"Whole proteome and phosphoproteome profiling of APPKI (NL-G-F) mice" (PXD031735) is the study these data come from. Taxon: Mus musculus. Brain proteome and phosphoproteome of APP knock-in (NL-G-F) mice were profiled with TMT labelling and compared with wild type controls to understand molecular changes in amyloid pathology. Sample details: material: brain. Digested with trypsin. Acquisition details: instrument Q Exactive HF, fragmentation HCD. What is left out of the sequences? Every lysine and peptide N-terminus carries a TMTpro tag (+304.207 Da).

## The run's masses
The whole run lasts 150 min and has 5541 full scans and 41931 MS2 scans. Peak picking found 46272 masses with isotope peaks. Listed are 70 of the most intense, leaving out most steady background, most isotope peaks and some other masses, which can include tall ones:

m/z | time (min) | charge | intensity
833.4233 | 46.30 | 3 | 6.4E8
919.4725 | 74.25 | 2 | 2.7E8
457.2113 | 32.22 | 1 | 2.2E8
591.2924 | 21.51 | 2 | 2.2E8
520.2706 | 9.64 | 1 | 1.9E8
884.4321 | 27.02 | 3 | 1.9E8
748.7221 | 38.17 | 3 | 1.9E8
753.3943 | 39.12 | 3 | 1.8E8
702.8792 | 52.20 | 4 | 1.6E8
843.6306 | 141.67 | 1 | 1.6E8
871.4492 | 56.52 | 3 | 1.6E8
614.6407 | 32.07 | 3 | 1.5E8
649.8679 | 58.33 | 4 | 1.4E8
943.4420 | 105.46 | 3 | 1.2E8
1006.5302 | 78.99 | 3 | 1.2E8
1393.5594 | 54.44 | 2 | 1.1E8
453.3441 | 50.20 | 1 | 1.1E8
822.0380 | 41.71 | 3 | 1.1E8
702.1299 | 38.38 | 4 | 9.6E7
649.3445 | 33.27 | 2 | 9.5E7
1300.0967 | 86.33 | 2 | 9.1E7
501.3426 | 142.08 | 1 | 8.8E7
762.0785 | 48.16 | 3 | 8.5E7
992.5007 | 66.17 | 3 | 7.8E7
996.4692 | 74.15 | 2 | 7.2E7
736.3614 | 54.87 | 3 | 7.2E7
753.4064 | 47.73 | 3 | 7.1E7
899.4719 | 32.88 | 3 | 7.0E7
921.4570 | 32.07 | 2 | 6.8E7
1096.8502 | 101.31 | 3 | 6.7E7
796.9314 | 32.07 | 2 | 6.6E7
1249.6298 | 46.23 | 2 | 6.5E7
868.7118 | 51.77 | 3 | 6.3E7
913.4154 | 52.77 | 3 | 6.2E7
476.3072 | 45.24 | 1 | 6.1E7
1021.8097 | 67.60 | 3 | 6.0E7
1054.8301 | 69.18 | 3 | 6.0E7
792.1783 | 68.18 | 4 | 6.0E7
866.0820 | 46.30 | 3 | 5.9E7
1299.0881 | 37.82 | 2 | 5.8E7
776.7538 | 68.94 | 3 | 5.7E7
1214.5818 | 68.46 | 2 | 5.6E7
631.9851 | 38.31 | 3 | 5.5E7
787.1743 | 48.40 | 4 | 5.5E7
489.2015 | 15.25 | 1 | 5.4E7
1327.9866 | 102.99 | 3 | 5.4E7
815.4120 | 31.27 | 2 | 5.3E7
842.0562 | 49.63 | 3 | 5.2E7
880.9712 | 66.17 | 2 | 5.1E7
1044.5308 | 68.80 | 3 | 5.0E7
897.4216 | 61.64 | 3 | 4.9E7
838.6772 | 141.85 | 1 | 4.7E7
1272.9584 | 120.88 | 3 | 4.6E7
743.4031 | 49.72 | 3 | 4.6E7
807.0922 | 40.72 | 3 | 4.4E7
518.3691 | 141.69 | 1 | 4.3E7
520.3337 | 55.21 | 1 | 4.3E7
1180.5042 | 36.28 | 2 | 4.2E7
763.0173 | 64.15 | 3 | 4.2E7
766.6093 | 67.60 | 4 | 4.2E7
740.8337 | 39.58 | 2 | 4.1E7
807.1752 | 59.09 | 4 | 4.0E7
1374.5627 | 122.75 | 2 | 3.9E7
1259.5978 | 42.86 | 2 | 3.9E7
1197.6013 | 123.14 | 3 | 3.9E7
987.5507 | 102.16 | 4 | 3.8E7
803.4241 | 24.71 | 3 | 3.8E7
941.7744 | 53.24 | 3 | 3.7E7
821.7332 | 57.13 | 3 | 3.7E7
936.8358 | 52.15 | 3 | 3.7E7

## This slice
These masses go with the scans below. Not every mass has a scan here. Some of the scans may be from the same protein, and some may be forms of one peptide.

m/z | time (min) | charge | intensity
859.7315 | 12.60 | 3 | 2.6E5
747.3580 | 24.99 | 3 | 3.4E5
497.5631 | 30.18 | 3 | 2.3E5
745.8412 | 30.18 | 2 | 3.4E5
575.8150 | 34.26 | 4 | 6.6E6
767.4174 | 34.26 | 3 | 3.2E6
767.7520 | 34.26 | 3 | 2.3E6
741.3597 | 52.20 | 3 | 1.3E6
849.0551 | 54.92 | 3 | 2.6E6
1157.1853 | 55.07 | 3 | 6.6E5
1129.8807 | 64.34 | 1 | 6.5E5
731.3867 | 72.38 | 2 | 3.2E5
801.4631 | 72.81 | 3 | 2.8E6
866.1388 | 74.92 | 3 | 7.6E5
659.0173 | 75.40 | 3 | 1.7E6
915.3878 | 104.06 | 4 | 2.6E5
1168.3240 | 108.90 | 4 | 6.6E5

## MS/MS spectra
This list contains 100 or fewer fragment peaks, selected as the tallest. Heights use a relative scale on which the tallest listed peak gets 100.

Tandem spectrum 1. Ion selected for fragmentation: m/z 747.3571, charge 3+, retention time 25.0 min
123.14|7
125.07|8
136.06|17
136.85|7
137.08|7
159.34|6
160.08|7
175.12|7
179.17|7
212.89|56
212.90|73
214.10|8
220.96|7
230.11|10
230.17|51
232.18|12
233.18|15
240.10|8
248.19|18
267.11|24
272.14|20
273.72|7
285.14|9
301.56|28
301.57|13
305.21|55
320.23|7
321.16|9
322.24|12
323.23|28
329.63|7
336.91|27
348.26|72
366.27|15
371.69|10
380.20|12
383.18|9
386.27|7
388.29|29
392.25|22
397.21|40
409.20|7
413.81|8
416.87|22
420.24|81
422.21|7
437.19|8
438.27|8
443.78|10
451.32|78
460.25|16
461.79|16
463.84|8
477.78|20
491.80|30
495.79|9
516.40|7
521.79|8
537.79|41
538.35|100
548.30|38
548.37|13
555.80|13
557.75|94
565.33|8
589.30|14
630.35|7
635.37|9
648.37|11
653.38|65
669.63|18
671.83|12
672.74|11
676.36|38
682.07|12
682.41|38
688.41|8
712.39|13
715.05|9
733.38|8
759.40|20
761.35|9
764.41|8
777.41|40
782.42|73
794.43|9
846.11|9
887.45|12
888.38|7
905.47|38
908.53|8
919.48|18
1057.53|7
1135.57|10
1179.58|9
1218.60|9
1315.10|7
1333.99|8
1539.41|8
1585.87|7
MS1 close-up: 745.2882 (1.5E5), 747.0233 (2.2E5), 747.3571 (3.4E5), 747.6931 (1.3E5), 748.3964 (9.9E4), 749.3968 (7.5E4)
Peak identities:
305.21,intact tag
392.25,a1+
420.24,b1+
451.32,y1+
460.25,y5++
538.35,y2+
548.30,b2+
635.37,y3-H2O+
648.37,a3+
653.38,y3+
676.36,b3+
759.40,b4-H2O+
764.41,y4-H2O+
777.41,b4+
782.42,y4+
887.45,b5-H2O+
905.47,b5+
919.48,y5+
1135.57,y7-H3PO4+
Best match: DQQTQTS[Phospho]FHEDSK via the M+1 peak, 90%; else DQQTQT[Phospho]SFHEDSK via the M+1 peak, 5%
The doubt is over which residue is modified.

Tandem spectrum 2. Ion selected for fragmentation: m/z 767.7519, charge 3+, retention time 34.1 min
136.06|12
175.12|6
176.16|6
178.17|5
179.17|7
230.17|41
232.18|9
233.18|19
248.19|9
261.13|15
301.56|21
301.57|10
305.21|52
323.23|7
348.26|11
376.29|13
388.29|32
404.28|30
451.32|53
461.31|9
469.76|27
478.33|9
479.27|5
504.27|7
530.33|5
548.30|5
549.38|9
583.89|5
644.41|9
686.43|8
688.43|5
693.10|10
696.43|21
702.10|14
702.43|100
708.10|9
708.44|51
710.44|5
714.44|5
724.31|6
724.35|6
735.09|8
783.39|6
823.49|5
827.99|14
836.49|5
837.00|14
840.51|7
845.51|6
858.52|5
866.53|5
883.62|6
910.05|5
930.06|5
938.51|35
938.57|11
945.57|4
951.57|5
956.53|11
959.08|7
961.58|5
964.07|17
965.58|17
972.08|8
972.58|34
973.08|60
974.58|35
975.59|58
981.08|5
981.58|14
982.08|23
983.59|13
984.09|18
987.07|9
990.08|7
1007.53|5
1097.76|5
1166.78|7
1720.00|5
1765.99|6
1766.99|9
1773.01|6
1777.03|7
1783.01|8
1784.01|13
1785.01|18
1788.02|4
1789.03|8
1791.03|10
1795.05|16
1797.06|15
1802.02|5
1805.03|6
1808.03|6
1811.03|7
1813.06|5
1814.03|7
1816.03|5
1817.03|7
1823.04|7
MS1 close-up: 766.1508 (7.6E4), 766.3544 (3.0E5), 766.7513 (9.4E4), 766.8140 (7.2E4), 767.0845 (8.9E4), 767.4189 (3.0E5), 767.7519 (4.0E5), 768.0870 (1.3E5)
Peak identities:
305.21,intact tag
376.29,a1+
404.28,b1+
451.32,y1+
461.31,b2+
469.76,b6-H3PO4++
530.33,b3-H3PO4+
549.38,y4++
583.89,y5-H3PO4++
686.43,b4-H3PO4+
823.49,b5-H3PO4+
883.62,y2+
938.51,b6-H3PO4+
1097.76,y4+
1166.78,y5-H3PO4+
Best match: VGS[Phospho]RHDS[Phospho]TLKK via the M+1 peak, 98%

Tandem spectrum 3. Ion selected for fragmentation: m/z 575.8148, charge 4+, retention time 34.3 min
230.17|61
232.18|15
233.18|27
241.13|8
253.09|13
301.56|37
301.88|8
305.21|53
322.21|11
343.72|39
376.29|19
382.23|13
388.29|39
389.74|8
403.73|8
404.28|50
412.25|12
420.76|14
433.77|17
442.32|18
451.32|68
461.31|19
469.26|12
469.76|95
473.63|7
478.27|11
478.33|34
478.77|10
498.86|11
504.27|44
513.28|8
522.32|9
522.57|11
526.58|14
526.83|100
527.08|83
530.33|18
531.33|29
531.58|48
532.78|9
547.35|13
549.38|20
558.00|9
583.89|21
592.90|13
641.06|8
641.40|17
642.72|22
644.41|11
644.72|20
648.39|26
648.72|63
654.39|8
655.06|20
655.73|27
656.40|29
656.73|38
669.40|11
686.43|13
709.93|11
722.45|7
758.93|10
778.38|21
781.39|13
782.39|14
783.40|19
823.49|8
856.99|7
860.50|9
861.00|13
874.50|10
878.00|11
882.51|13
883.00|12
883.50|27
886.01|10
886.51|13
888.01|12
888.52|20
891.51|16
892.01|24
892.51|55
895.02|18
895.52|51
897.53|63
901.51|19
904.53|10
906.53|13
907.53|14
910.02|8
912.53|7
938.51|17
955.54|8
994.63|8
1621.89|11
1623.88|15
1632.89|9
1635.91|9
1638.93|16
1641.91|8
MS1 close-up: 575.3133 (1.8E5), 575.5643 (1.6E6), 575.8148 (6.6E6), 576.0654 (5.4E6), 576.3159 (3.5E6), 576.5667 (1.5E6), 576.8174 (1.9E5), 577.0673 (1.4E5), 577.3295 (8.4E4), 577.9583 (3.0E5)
Peak identities:
305.21,intact tag
343.72,b4-H3PO4++
376.29,a1+
404.28,b1+
412.25,b5-H3PO4++
442.32,y2++
451.32,y1+
461.31,b2+
469.76,b6-H3PO4++
498.86,y3++
530.33,b3-H3PO4+
549.38,y4++
583.89,y5-H3PO4++
641.40,y6-H3PO4++
686.43,b4-H3PO4+
709.93,y7-H3PO4++
823.49,b5-H3PO4+
938.51,b6-H3PO4+
Best match: VGS[Phospho]RHDS[Phospho]TLKK, 50%; else VGS[Phospho]RHDST[Phospho]LKK, 50%
The doubt is over which residue is modified.

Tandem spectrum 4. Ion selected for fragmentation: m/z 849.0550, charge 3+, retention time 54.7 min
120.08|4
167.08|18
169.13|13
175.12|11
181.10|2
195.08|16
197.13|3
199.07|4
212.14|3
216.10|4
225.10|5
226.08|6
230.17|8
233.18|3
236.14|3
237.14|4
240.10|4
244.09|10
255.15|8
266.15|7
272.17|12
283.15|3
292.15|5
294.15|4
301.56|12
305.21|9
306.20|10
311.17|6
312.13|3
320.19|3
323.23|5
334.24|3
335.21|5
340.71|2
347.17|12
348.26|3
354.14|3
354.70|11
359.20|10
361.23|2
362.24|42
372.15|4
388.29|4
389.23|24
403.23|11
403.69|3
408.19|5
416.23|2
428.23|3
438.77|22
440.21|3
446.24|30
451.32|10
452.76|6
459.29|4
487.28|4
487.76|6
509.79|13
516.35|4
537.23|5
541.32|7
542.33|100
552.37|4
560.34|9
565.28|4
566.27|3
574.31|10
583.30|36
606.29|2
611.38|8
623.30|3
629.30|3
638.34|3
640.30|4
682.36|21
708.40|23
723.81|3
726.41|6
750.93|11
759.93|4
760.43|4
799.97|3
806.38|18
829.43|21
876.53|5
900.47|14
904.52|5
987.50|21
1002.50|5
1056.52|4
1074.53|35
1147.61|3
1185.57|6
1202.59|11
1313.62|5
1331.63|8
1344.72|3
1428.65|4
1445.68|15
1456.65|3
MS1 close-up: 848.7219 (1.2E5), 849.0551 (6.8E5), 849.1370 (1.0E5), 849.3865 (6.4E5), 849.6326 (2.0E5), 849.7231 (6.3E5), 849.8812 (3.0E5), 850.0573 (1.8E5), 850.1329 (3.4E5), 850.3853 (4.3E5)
Peak identities:
120.08,immonium F
169.13,internal-PV-CO
175.12,y1+
197.13,internal-PV
216.10,internal-QS
225.10,internal-HS
226.08,internal-NE-H2O
237.14,internal-VH
244.09,internal-NE
255.15,y2-NH3+
272.17,y2+
283.15,y5-H2O++
292.15,y5++
305.21,intact tag
311.17,internal-PVN
312.13,internal-HSS
334.24,a1+
354.14,internal-NEQ-H2O
359.20,y3+
362.24,b1+
372.15,internal-NEQ
428.23,y4-H2O+
440.21,internal-PVNE
446.24,y4+
459.29,b2+
542.33,b3-H3PO4+
565.28,y5-H2O+
566.27,y5-NH3+
583.30,y5+
640.30,b3+
682.36,y6+
806.38,b5-H3PO4+
829.43,y7+
900.47,y8+
987.50,y9+
1002.50,b7-H3PO4+
1056.52,y10-H2O+
1074.53,y10+
1185.57,y11-NH3+
1202.59,y11+
1313.62,y12-H2O+
1331.63,y12+
1428.65,y13-NH3+
1445.68,y13+
Best match: GPT[Phospho]PS[Phospho]PVNEQSSAFVHSSPR, 99%

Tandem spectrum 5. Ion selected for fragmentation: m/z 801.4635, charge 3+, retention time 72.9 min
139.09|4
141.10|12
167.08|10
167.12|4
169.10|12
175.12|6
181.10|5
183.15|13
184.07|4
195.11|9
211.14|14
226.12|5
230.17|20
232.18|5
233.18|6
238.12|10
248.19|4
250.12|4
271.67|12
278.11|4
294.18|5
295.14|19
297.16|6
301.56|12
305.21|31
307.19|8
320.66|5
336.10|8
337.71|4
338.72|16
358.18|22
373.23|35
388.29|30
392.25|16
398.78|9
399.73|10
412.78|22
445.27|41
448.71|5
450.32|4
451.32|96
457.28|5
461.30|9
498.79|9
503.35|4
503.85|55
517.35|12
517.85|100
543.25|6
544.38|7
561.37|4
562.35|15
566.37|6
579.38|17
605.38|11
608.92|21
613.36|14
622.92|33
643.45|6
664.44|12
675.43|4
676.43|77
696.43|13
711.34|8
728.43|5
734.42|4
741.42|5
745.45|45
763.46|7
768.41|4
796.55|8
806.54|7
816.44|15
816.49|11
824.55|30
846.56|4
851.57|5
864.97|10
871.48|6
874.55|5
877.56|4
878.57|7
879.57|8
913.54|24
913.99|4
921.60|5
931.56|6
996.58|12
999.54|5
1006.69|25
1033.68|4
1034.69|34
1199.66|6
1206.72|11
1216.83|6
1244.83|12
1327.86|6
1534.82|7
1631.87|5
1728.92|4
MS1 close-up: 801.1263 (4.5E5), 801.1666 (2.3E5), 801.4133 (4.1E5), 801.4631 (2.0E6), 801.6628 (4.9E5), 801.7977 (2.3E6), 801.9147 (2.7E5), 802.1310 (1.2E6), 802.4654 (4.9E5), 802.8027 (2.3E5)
Peak identities:
141.10,internal-PA-CO
169.10,internal-PA
183.15,internal-PI-CO
211.14,internal-PI
226.12,internal-PQ
305.21,intact tag
336.10,internal-PAS[Phospho]
338.72,y3++
358.18,internal-PIM[Oxidation]
373.23,y4-H3PO4++
392.25,b1+
412.78,b2++
451.32,y1+
457.28,y6-H3PO4++
461.30,b3++
517.85,b4++
561.37,y2-H2O+
562.35,y2-NH3+
566.37,b5++
579.38,y2+
622.92,b6++
643.45,internal-KPI
676.43,y3+
696.43,b7++
745.45,y4-H3PO4+
796.55,a2+
806.54,b2-H2O+
816.49,y5-H3PO4+
824.55,b2+
913.54,y6-H3PO4+
921.60,b3+
1006.69,a4+
1034.69,b4+
1216.83,a6+
1244.83,b6+
1327.86,b7-CH4SO+
Best match: SKPIPIM[Oxidation]PAS[Phospho]PQK, 99%

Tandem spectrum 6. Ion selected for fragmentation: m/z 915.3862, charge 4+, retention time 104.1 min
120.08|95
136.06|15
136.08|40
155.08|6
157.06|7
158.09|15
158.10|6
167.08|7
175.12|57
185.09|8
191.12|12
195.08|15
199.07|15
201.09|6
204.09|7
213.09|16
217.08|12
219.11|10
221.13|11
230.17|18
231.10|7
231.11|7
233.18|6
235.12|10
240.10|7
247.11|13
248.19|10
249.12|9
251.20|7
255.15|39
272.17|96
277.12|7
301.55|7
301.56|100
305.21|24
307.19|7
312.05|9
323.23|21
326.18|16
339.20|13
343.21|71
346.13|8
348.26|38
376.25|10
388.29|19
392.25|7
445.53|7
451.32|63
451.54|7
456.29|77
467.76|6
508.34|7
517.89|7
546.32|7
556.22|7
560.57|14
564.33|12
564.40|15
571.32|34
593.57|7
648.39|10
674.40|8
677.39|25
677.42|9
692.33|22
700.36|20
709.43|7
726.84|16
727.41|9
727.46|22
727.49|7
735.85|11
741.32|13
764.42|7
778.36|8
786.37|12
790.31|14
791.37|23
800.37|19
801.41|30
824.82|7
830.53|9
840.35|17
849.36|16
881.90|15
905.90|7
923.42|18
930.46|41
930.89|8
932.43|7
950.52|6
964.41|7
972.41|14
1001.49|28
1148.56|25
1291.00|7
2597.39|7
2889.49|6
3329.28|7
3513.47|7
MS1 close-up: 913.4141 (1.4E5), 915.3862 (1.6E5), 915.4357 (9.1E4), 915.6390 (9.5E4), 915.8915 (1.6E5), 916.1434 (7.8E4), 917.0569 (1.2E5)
Peak identities:
120.08,immonium F
136.08,immonium Y
158.09,y1-NH3+
175.12,y1+
191.12,internal-FA-CO
199.07,internal-TD-H2O
201.09,internal-AE
213.09,internal-ET-H2O
217.08,internal-TD
219.11,internal-FA
221.13,internal-TF-CO
231.10,internal-ET
231.11,internal-TF-H2O
249.12,internal-TF
255.15,y2-NH3+
272.17,y2+
277.12,internal-EF
305.21,intact tag
326.18,y3-NH3+
339.20,b3++
343.21,y3+
346.13,internal-ESE
456.29,y4+
556.22,b11+++
571.32,y5+
677.39,b3+
700.36,y6+
741.32,b10-H3PO4++
764.42,b4+
790.31,b10++
791.37,y14-NH3++
801.41,y7+
824.82,b11-H2O++
849.36,b12-H3PO4++
923.42,y16-NH3++
930.46,y8+
930.89,b13-H3PO4++
1001.49,y9+
1148.56,y10+
Best match: RTDST[Phospho]HS[Phospho]SNESEYTFSSEFAETEDIAPR via the M+1 peak, 40%; else RTDST[Phospho]HSS[Phospho]NESEYTFSSEFAETEDIAPR via the M+1 peak, 30%; else RTDSTHS[Phospho]S[Phospho]NESEYTFSSEFAETEDIAPR via the M+1 peak, 25%
The doubt is over which residue is modified.

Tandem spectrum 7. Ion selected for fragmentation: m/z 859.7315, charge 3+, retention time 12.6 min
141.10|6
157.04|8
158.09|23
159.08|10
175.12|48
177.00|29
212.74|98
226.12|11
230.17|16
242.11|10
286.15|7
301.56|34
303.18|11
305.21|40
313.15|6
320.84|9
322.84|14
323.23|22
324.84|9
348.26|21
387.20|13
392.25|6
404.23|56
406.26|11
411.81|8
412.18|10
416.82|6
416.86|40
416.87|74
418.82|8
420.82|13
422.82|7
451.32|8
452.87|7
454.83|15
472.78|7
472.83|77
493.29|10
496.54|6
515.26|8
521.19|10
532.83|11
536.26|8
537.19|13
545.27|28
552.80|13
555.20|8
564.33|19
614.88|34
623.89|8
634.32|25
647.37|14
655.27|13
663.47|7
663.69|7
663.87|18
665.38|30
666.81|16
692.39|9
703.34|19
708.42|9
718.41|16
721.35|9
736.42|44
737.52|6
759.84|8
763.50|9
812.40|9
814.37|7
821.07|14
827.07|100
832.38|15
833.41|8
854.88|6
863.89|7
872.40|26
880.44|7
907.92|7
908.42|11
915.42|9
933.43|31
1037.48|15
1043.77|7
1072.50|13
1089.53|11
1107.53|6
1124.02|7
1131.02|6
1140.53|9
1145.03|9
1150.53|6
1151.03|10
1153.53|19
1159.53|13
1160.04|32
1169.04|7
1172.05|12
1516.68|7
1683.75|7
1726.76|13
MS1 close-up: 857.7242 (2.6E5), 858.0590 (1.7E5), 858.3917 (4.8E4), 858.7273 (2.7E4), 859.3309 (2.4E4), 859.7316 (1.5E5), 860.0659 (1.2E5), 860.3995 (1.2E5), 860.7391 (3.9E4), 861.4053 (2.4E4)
Peak identities:
158.09,y1-NH3+
175.12,y1+
226.12,internal-PAG
286.15,y3-NH3+
303.18,y3+
305.21,intact tag
387.20,y4-NH3+
404.23,y4+
406.26,b1+
412.18,internal-PAGGE
493.29,b2+
515.26,y5-H2O+
545.27,y10-H3PO4++
564.33,b3+
634.32,y6+
647.37,b4-H2O+
665.38,b4+
666.81,y12-H3PO4++
703.34,y7-H3PO4+
708.42,a5+
718.41,b5-H2O+
736.42,b5+
759.84,y14-H3PO4++
827.07,parent-H3PO4+++
832.38,y8-H3PO4+
872.40,y17-H3PO4++
907.92,y18-H3PO4++
908.42,y18-H3PO4++ isotope
933.43,y9-H3PO4+
1037.48,y21-H3PO4++
1089.53,y10-H3PO4+
Best match: TSATAPAGGEQDRTES[Phospho]TETGAR, 65%; else TSATAPAGGEQDRT[Phospho]ESTETGAR, 30%
The doubt is over which residue is modified.

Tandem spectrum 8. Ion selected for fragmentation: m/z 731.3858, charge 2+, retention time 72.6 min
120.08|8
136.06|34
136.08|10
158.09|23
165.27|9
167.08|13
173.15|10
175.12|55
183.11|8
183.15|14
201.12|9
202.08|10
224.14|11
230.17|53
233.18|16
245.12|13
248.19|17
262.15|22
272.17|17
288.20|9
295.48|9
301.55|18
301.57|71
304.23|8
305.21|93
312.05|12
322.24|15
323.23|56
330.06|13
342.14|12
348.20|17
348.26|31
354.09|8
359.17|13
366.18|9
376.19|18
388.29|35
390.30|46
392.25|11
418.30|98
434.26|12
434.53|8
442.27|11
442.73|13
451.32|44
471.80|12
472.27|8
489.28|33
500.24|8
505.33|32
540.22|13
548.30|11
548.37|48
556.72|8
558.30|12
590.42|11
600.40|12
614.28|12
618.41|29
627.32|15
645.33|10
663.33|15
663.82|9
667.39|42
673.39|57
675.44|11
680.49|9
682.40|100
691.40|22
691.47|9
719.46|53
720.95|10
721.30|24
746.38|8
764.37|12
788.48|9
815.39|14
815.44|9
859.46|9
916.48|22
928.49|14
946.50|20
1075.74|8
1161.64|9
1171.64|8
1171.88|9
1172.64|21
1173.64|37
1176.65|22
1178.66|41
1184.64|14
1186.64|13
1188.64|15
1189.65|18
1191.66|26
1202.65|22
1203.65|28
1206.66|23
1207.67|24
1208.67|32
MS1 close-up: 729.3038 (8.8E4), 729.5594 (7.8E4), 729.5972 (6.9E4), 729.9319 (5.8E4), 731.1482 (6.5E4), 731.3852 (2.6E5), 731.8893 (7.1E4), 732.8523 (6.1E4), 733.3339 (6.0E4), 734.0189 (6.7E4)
Peak identities:
158.09,y1-NH3+
175.12,y1+
245.12,y2-NH3+
262.15,y2+
305.21,intact tag
359.17,y3-NH3+
376.19,y3+
390.30,a1+
418.30,b1+
489.28,y4+
505.33,b2+
558.30,y5-H3PO4+
590.42,a3+
600.40,b3-H2O+
618.41,b3+
645.33,y6-H3PO4+
682.40,parent-H3PO4++
691.47,a4+
719.46,b4+
746.38,y7-H3PO4+
788.48,b5-H2O+
859.46,y8-H3PO4+
946.50,y9-H3PO4+
Best match: LSLTSS[Phospho]LNSR, 85%; else LSLTS[Phospho]SLNSR, 10%
The doubt is over which residue is modified.

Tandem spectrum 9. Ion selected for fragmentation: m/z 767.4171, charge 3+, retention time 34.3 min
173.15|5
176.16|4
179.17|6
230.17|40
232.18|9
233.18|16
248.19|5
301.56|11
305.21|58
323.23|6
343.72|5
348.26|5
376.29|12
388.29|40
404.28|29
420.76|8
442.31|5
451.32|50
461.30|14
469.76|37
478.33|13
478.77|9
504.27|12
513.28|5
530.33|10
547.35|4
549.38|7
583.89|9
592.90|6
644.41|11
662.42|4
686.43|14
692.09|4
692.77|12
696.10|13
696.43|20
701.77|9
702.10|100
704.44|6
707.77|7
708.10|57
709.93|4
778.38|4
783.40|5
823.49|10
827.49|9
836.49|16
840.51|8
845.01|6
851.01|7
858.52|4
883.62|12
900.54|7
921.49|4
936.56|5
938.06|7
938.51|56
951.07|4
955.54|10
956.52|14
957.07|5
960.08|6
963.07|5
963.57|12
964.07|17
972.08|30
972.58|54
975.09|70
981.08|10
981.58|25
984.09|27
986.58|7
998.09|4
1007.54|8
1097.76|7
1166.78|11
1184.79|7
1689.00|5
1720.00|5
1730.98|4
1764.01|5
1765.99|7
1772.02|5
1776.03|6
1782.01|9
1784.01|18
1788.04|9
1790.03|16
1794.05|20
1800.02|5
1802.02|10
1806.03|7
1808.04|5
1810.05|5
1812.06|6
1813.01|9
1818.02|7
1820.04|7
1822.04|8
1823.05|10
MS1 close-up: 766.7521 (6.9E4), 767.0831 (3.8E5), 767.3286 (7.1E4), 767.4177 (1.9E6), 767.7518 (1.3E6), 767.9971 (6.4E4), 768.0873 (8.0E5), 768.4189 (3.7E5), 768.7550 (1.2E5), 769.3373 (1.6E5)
Peak identities:
305.21,intact tag
343.72,b4-H3PO4++
376.29,a1+
404.28,b1+
442.31,y2++
451.32,y1+
461.30,b2+
469.76,b6-H3PO4++
530.33,b3-H3PO4+
549.38,y4++
583.89,y5-H3PO4++
686.43,b4-H3PO4+
709.93,y7-H3PO4++
823.49,b5-H3PO4+
883.62,y2+
938.51,b6-H3PO4+
1097.76,y4+
1166.78,y5-H3PO4+
Best match: VGS[Phospho]RHDS[Phospho]TLKK, 90%; else VGS[Phospho]RHDST[Phospho]LKK, 5%
The doubt is over which residue is modified.

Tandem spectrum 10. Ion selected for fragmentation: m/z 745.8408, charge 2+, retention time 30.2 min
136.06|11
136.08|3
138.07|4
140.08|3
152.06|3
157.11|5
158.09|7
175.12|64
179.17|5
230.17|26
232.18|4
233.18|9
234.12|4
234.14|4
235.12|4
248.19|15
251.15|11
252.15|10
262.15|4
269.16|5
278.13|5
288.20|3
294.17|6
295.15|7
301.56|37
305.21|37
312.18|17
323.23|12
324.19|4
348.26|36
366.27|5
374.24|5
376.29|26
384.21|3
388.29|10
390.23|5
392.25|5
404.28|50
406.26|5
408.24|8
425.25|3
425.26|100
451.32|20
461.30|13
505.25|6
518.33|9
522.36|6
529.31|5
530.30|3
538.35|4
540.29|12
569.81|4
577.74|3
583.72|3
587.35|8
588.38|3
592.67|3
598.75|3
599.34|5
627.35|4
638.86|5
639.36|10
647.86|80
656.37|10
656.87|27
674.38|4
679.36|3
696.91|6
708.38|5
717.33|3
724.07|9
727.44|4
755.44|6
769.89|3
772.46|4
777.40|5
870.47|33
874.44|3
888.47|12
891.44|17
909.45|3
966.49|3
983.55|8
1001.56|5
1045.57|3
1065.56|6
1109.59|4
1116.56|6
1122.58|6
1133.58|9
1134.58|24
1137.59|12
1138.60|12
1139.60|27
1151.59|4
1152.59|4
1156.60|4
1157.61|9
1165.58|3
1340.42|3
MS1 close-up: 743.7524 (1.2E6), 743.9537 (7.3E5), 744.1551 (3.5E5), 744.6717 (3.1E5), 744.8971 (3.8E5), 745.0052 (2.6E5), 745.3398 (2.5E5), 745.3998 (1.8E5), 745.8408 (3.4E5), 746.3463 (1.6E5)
Peak identities:
157.11,y1-H2O+
158.09,y1-NH3+
175.12,y1+
294.17,y2-H2O+
295.15,y2-NH3+
305.21,intact tag
312.18,y2+
376.29,a1+
404.28,b1+
408.24,y3-NH3+
425.26,y3+
461.30,b2+
518.33,b3+
540.29,y4+
587.35,b4-H3PO4+
639.36,y5+
708.38,y6-H3PO4+
Best match: VGGS[Phospho]S[Phospho]VDLHR, 99%

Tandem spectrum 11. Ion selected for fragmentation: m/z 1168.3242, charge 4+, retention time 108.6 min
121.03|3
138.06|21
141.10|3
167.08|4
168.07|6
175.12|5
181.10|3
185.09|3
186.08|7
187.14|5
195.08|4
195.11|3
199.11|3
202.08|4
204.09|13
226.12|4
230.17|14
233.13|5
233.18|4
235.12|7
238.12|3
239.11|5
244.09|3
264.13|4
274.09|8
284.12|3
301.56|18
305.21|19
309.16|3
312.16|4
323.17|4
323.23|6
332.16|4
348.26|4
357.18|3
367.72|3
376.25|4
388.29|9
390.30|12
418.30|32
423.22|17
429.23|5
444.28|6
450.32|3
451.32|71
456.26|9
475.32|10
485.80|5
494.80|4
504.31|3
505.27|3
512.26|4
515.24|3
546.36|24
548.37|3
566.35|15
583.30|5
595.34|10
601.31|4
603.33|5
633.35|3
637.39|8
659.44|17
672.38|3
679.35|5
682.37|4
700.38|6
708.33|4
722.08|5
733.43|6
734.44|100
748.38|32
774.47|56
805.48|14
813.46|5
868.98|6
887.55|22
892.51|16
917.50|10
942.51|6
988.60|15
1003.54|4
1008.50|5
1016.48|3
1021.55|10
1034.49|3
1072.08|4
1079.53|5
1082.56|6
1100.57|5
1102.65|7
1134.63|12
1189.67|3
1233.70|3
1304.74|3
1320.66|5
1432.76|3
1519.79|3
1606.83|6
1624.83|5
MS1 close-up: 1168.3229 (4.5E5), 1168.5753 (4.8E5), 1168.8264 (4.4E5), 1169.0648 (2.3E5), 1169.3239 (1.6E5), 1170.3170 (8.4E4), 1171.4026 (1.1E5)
Peak identities:
167.08,internal-SP-H2O
181.10,internal-PT-H2O
185.09,internal-SP
195.11,internal-PP
199.11,internal-PT
202.08,internal-NS
235.12,internal-PH
239.11,internal-TH
284.12,internal-PAD
305.21,intact tag
357.18,internal-GALD
367.72,y4++
390.30,a1+
418.30,b1+
429.23,internal-PPPH
451.32,y1+
475.32,b2+
546.36,b3+
566.35,y2+
601.31,internal-PPPHTA
603.33,internal-PPHTAV
637.39,y3+
659.44,b4+
734.44,y4+
774.47,b5+
805.48,y5+
868.98,y14++
887.55,b6+
892.51,y6+
917.50,y15++
988.60,b7+
1003.54,y7-H2O+
1021.55,y7+
1102.65,b8+
1134.63,y8+
1189.67,b9+
1233.70,y9+
1304.74,y10+
1432.76,b12-H2O+
1519.79,b13-H2O+
1606.83,b14-H2O+
1624.83,b14+
Best match: IGALDLTNSSSSSSPTTTTHS[Phospho]PAAS[Phospho]PPPHTAVLESAPADK via the M+1 peak, 25%; else IGALDLTNSSSSSS[Phospho]PTTTTHS[Phospho]PAASPPPHTAVLESAPADK via the M+1 peak, 5%; else IGALDLTNSSSSSS[Phospho]PTTTTHSPAAS[Phospho]PPPHTAVLESAPADK via the M+1 peak, 5%; else IGALDLTNSSSSSSPT[Phospho]TTTHS[Phospho]PAASPPPHTAVLESAPADK via the M+1 peak, 5%
The doubt is over which residue is modified.

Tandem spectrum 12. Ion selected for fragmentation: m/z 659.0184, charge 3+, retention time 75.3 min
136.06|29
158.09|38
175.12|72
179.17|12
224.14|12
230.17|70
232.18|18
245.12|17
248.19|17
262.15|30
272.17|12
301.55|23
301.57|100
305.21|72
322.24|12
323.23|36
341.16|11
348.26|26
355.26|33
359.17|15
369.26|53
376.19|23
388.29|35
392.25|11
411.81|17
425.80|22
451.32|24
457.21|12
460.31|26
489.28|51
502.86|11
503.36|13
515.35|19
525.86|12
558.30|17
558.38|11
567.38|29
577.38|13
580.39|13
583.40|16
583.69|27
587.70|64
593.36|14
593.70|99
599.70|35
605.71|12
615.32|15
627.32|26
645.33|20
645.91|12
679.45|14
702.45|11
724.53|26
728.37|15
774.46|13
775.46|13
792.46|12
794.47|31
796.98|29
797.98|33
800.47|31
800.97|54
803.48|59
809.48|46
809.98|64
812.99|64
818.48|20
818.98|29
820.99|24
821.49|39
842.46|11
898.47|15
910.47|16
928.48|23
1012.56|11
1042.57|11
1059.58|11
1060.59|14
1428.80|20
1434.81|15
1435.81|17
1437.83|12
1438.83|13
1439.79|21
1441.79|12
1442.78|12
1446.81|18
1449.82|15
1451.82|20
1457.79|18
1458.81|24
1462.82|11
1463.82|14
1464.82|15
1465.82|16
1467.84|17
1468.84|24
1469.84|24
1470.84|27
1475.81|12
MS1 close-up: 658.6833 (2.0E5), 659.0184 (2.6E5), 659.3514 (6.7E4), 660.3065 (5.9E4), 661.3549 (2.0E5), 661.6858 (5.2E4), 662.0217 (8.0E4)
Peak identities:
158.09,y1-NH3+
175.12,y1+
245.12,y2-NH3+
262.15,y2+
305.21,intact tag
359.17,y3-NH3+
369.26,b1++
376.19,y3+
425.80,b2++
460.31,b3-H3PO4++
489.28,y4+
558.30,y5-H3PO4+
567.38,b5-H3PO4++
645.33,y6-H3PO4+
Best match: KLS[Phospho]LTSS[Phospho]LNSR via the M+1 peak, 45%; else KLSLT[Phospho]SS[Phospho]LNSR via the M+1 peak, 40%; else KLS[Phospho]LTS[Phospho]SLNSR via the M+1 peak, 5%
The doubt is over which residue is modified.

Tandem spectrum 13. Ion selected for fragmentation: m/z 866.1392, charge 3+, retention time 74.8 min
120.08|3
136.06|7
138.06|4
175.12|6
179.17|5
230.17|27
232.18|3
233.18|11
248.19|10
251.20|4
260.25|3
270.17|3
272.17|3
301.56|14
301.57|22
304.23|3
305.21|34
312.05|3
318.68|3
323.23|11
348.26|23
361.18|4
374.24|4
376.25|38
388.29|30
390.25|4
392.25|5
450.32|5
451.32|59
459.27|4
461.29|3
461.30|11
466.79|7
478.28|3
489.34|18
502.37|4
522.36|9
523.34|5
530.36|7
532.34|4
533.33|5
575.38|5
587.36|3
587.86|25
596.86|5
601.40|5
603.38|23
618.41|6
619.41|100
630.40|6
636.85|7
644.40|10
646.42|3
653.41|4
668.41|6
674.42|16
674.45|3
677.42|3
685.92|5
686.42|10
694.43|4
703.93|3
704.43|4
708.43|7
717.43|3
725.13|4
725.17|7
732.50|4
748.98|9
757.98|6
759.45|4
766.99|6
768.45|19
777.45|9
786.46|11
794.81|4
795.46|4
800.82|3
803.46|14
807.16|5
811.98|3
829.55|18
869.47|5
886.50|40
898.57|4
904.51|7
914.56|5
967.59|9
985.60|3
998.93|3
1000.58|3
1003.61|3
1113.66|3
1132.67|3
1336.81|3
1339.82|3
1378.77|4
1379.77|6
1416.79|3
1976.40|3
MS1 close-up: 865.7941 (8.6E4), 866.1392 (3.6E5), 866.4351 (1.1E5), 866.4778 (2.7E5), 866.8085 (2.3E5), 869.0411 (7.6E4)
Peak identities:
305.21,intact tag
348.26,a1+
376.25,b1+
451.32,y1+
489.34,b2+
502.37,internal-PK-CO
522.36,y2+
530.36,internal-PK
575.38,a3+
601.40,y3-H2O+
603.38,b3+
619.41,y3+
646.42,a4+
674.42,b4+
708.43,b8-H3PO4++
732.50,y4+
757.98,y9-H3PO4++
803.46,b5+
829.55,y5+
886.50,b6-H3PO4+
898.57,y6-H3PO4+
985.60,y7-H3PO4+
Best match: ALNAET[Phospho]PKSS[Phospho]PLPAK, 85%; else ALNAET[Phospho]PKS[Phospho]SPLPAK, 10%
The doubt is over which residue is modified.

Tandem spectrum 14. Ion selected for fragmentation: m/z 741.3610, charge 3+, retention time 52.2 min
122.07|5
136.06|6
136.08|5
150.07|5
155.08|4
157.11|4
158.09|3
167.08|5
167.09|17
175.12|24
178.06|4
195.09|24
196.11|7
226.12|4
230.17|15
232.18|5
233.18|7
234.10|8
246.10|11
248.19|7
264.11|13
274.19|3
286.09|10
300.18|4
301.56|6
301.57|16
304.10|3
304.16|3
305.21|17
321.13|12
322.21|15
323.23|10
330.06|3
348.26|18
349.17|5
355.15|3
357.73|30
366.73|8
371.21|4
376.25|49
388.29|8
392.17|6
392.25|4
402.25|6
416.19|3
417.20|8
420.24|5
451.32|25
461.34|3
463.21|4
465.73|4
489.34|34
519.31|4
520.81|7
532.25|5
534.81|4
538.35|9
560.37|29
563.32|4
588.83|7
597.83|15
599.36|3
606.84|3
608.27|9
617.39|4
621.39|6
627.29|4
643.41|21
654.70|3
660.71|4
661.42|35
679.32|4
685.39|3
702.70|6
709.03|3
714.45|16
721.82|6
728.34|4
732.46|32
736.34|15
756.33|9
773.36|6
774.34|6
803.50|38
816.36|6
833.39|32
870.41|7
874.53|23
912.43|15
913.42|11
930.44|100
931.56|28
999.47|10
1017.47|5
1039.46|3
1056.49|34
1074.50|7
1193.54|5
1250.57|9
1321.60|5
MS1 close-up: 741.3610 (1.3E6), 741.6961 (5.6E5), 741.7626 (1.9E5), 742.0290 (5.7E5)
Peak identities:
155.08,internal-PG
157.11,y1-H2O+
158.09,y1-NH3+
167.09,internal-GH-CO
175.12,y1+
195.09,internal-GH
304.16,y2+
305.21,intact tag
348.26,a1+
376.25,b1+
416.19,internal-PGFN
417.20,y7++
461.34,a2+
465.73,y8++
489.34,b2+
532.25,y4+
534.81,b9++
560.37,b3+
563.32,b10++
597.83,b11-H3PO4++
627.29,internal-PPGFNN
643.41,b4-H2O+
661.42,b4+
679.32,y5+
714.45,b5-H2O+
732.46,b5+
736.34,y6+
803.50,b6+
816.36,y7-NH3+
833.39,y7+
874.53,b7+
912.43,y8-H2O+
913.42,y8-NH3+
930.44,y8+
931.56,b8+
999.47,y9-H3PO4+
1056.49,y10-H3PO4+
1193.54,y11-H3PO4+
1250.57,y12-H3PO4+
1321.60,y13-H3PO4+
Best match: AIATAAAGHGS[Phospho]PPGFNNER, 99%

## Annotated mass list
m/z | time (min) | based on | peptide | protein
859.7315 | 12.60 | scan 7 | TSATAPAGGEQDRTES[Phospho]TETGAR (site uncertain) | Cacna1b
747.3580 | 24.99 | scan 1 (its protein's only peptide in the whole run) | DQQTQTS[Phospho]FHEDSK via the M+1 peak (site uncertain) | Jcad (rests on one peptide)
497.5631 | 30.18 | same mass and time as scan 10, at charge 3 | VGGS[Phospho]S[Phospho]VDLHR | Ctnnd1
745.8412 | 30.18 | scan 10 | VGGS[Phospho]S[Phospho]VDLHR | Ctnnd1
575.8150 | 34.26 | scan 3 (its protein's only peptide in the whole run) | VGS[Phospho]RHDS[Phospho]TLKK (site uncertain) | Slc16a7 (rests on one peptide)
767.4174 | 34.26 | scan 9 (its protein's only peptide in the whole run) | VGS[Phospho]RHDS[Phospho]TLKK (site uncertain) | Slc16a7 (rests on one peptide)
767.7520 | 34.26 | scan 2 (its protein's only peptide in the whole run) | VGS[Phospho]RHDS[Phospho]TLKK via the M+1 peak | Slc16a7 (rests on one peptide)
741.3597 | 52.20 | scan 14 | AIATAAAGHGS[Phospho]PPGFNNER | Rasgrf2
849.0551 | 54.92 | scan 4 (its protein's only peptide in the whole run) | GPT[Phospho]PS[Phospho]PVNEQSSAFVHSSPR | Jcad (rests on one peptide)
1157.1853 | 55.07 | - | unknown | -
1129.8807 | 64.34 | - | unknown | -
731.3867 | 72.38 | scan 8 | LSLTSS[Phospho]LNSR (site uncertain) | Rasgrf2
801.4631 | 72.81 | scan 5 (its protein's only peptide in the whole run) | SKPIPIM[Oxidation]PAS[Phospho]PQK | Dnm1l (rests on one peptide)
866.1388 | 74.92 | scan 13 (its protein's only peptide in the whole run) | ALNAET[Phospho]PKSS[Phospho]PLPAK (site uncertain) | Mepce (rests on one peptide)
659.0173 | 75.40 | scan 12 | KLS[Phospho]LTSS[Phospho]LNSR via the M+1 peak (site uncertain) | Rasgrf2
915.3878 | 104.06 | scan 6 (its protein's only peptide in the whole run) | RTDST[Phospho]HS[Phospho]SNESEYTFSSEFAETEDIAPR via the M+1 peak (site uncertain) | Myo5a (rests on one peptide)
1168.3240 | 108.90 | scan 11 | IGALDLTNSSSSSSPTTTTHS[Phospho]PAAS[Phospho]PPPHTAVLESAPADK via the M+1 peak (only a guess) | Rasgrf2, if the peptide is right

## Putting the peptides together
- Scans 1 and 4: 2 peptides of Junctional cadherin 5-associated protein (Jcad, Q5DTX6). These scans cover residues 482-501 and 687-699 of its 1320 residues.
- Scans 8, 12 and 14: 3 peptides of Ras-specific guanine nucleotide-releasing factor 2 (Rasgrf2, P70392). These scans cover residues 743-753 and 836-854 of its 1189 residues. Scan 11 may belong here too.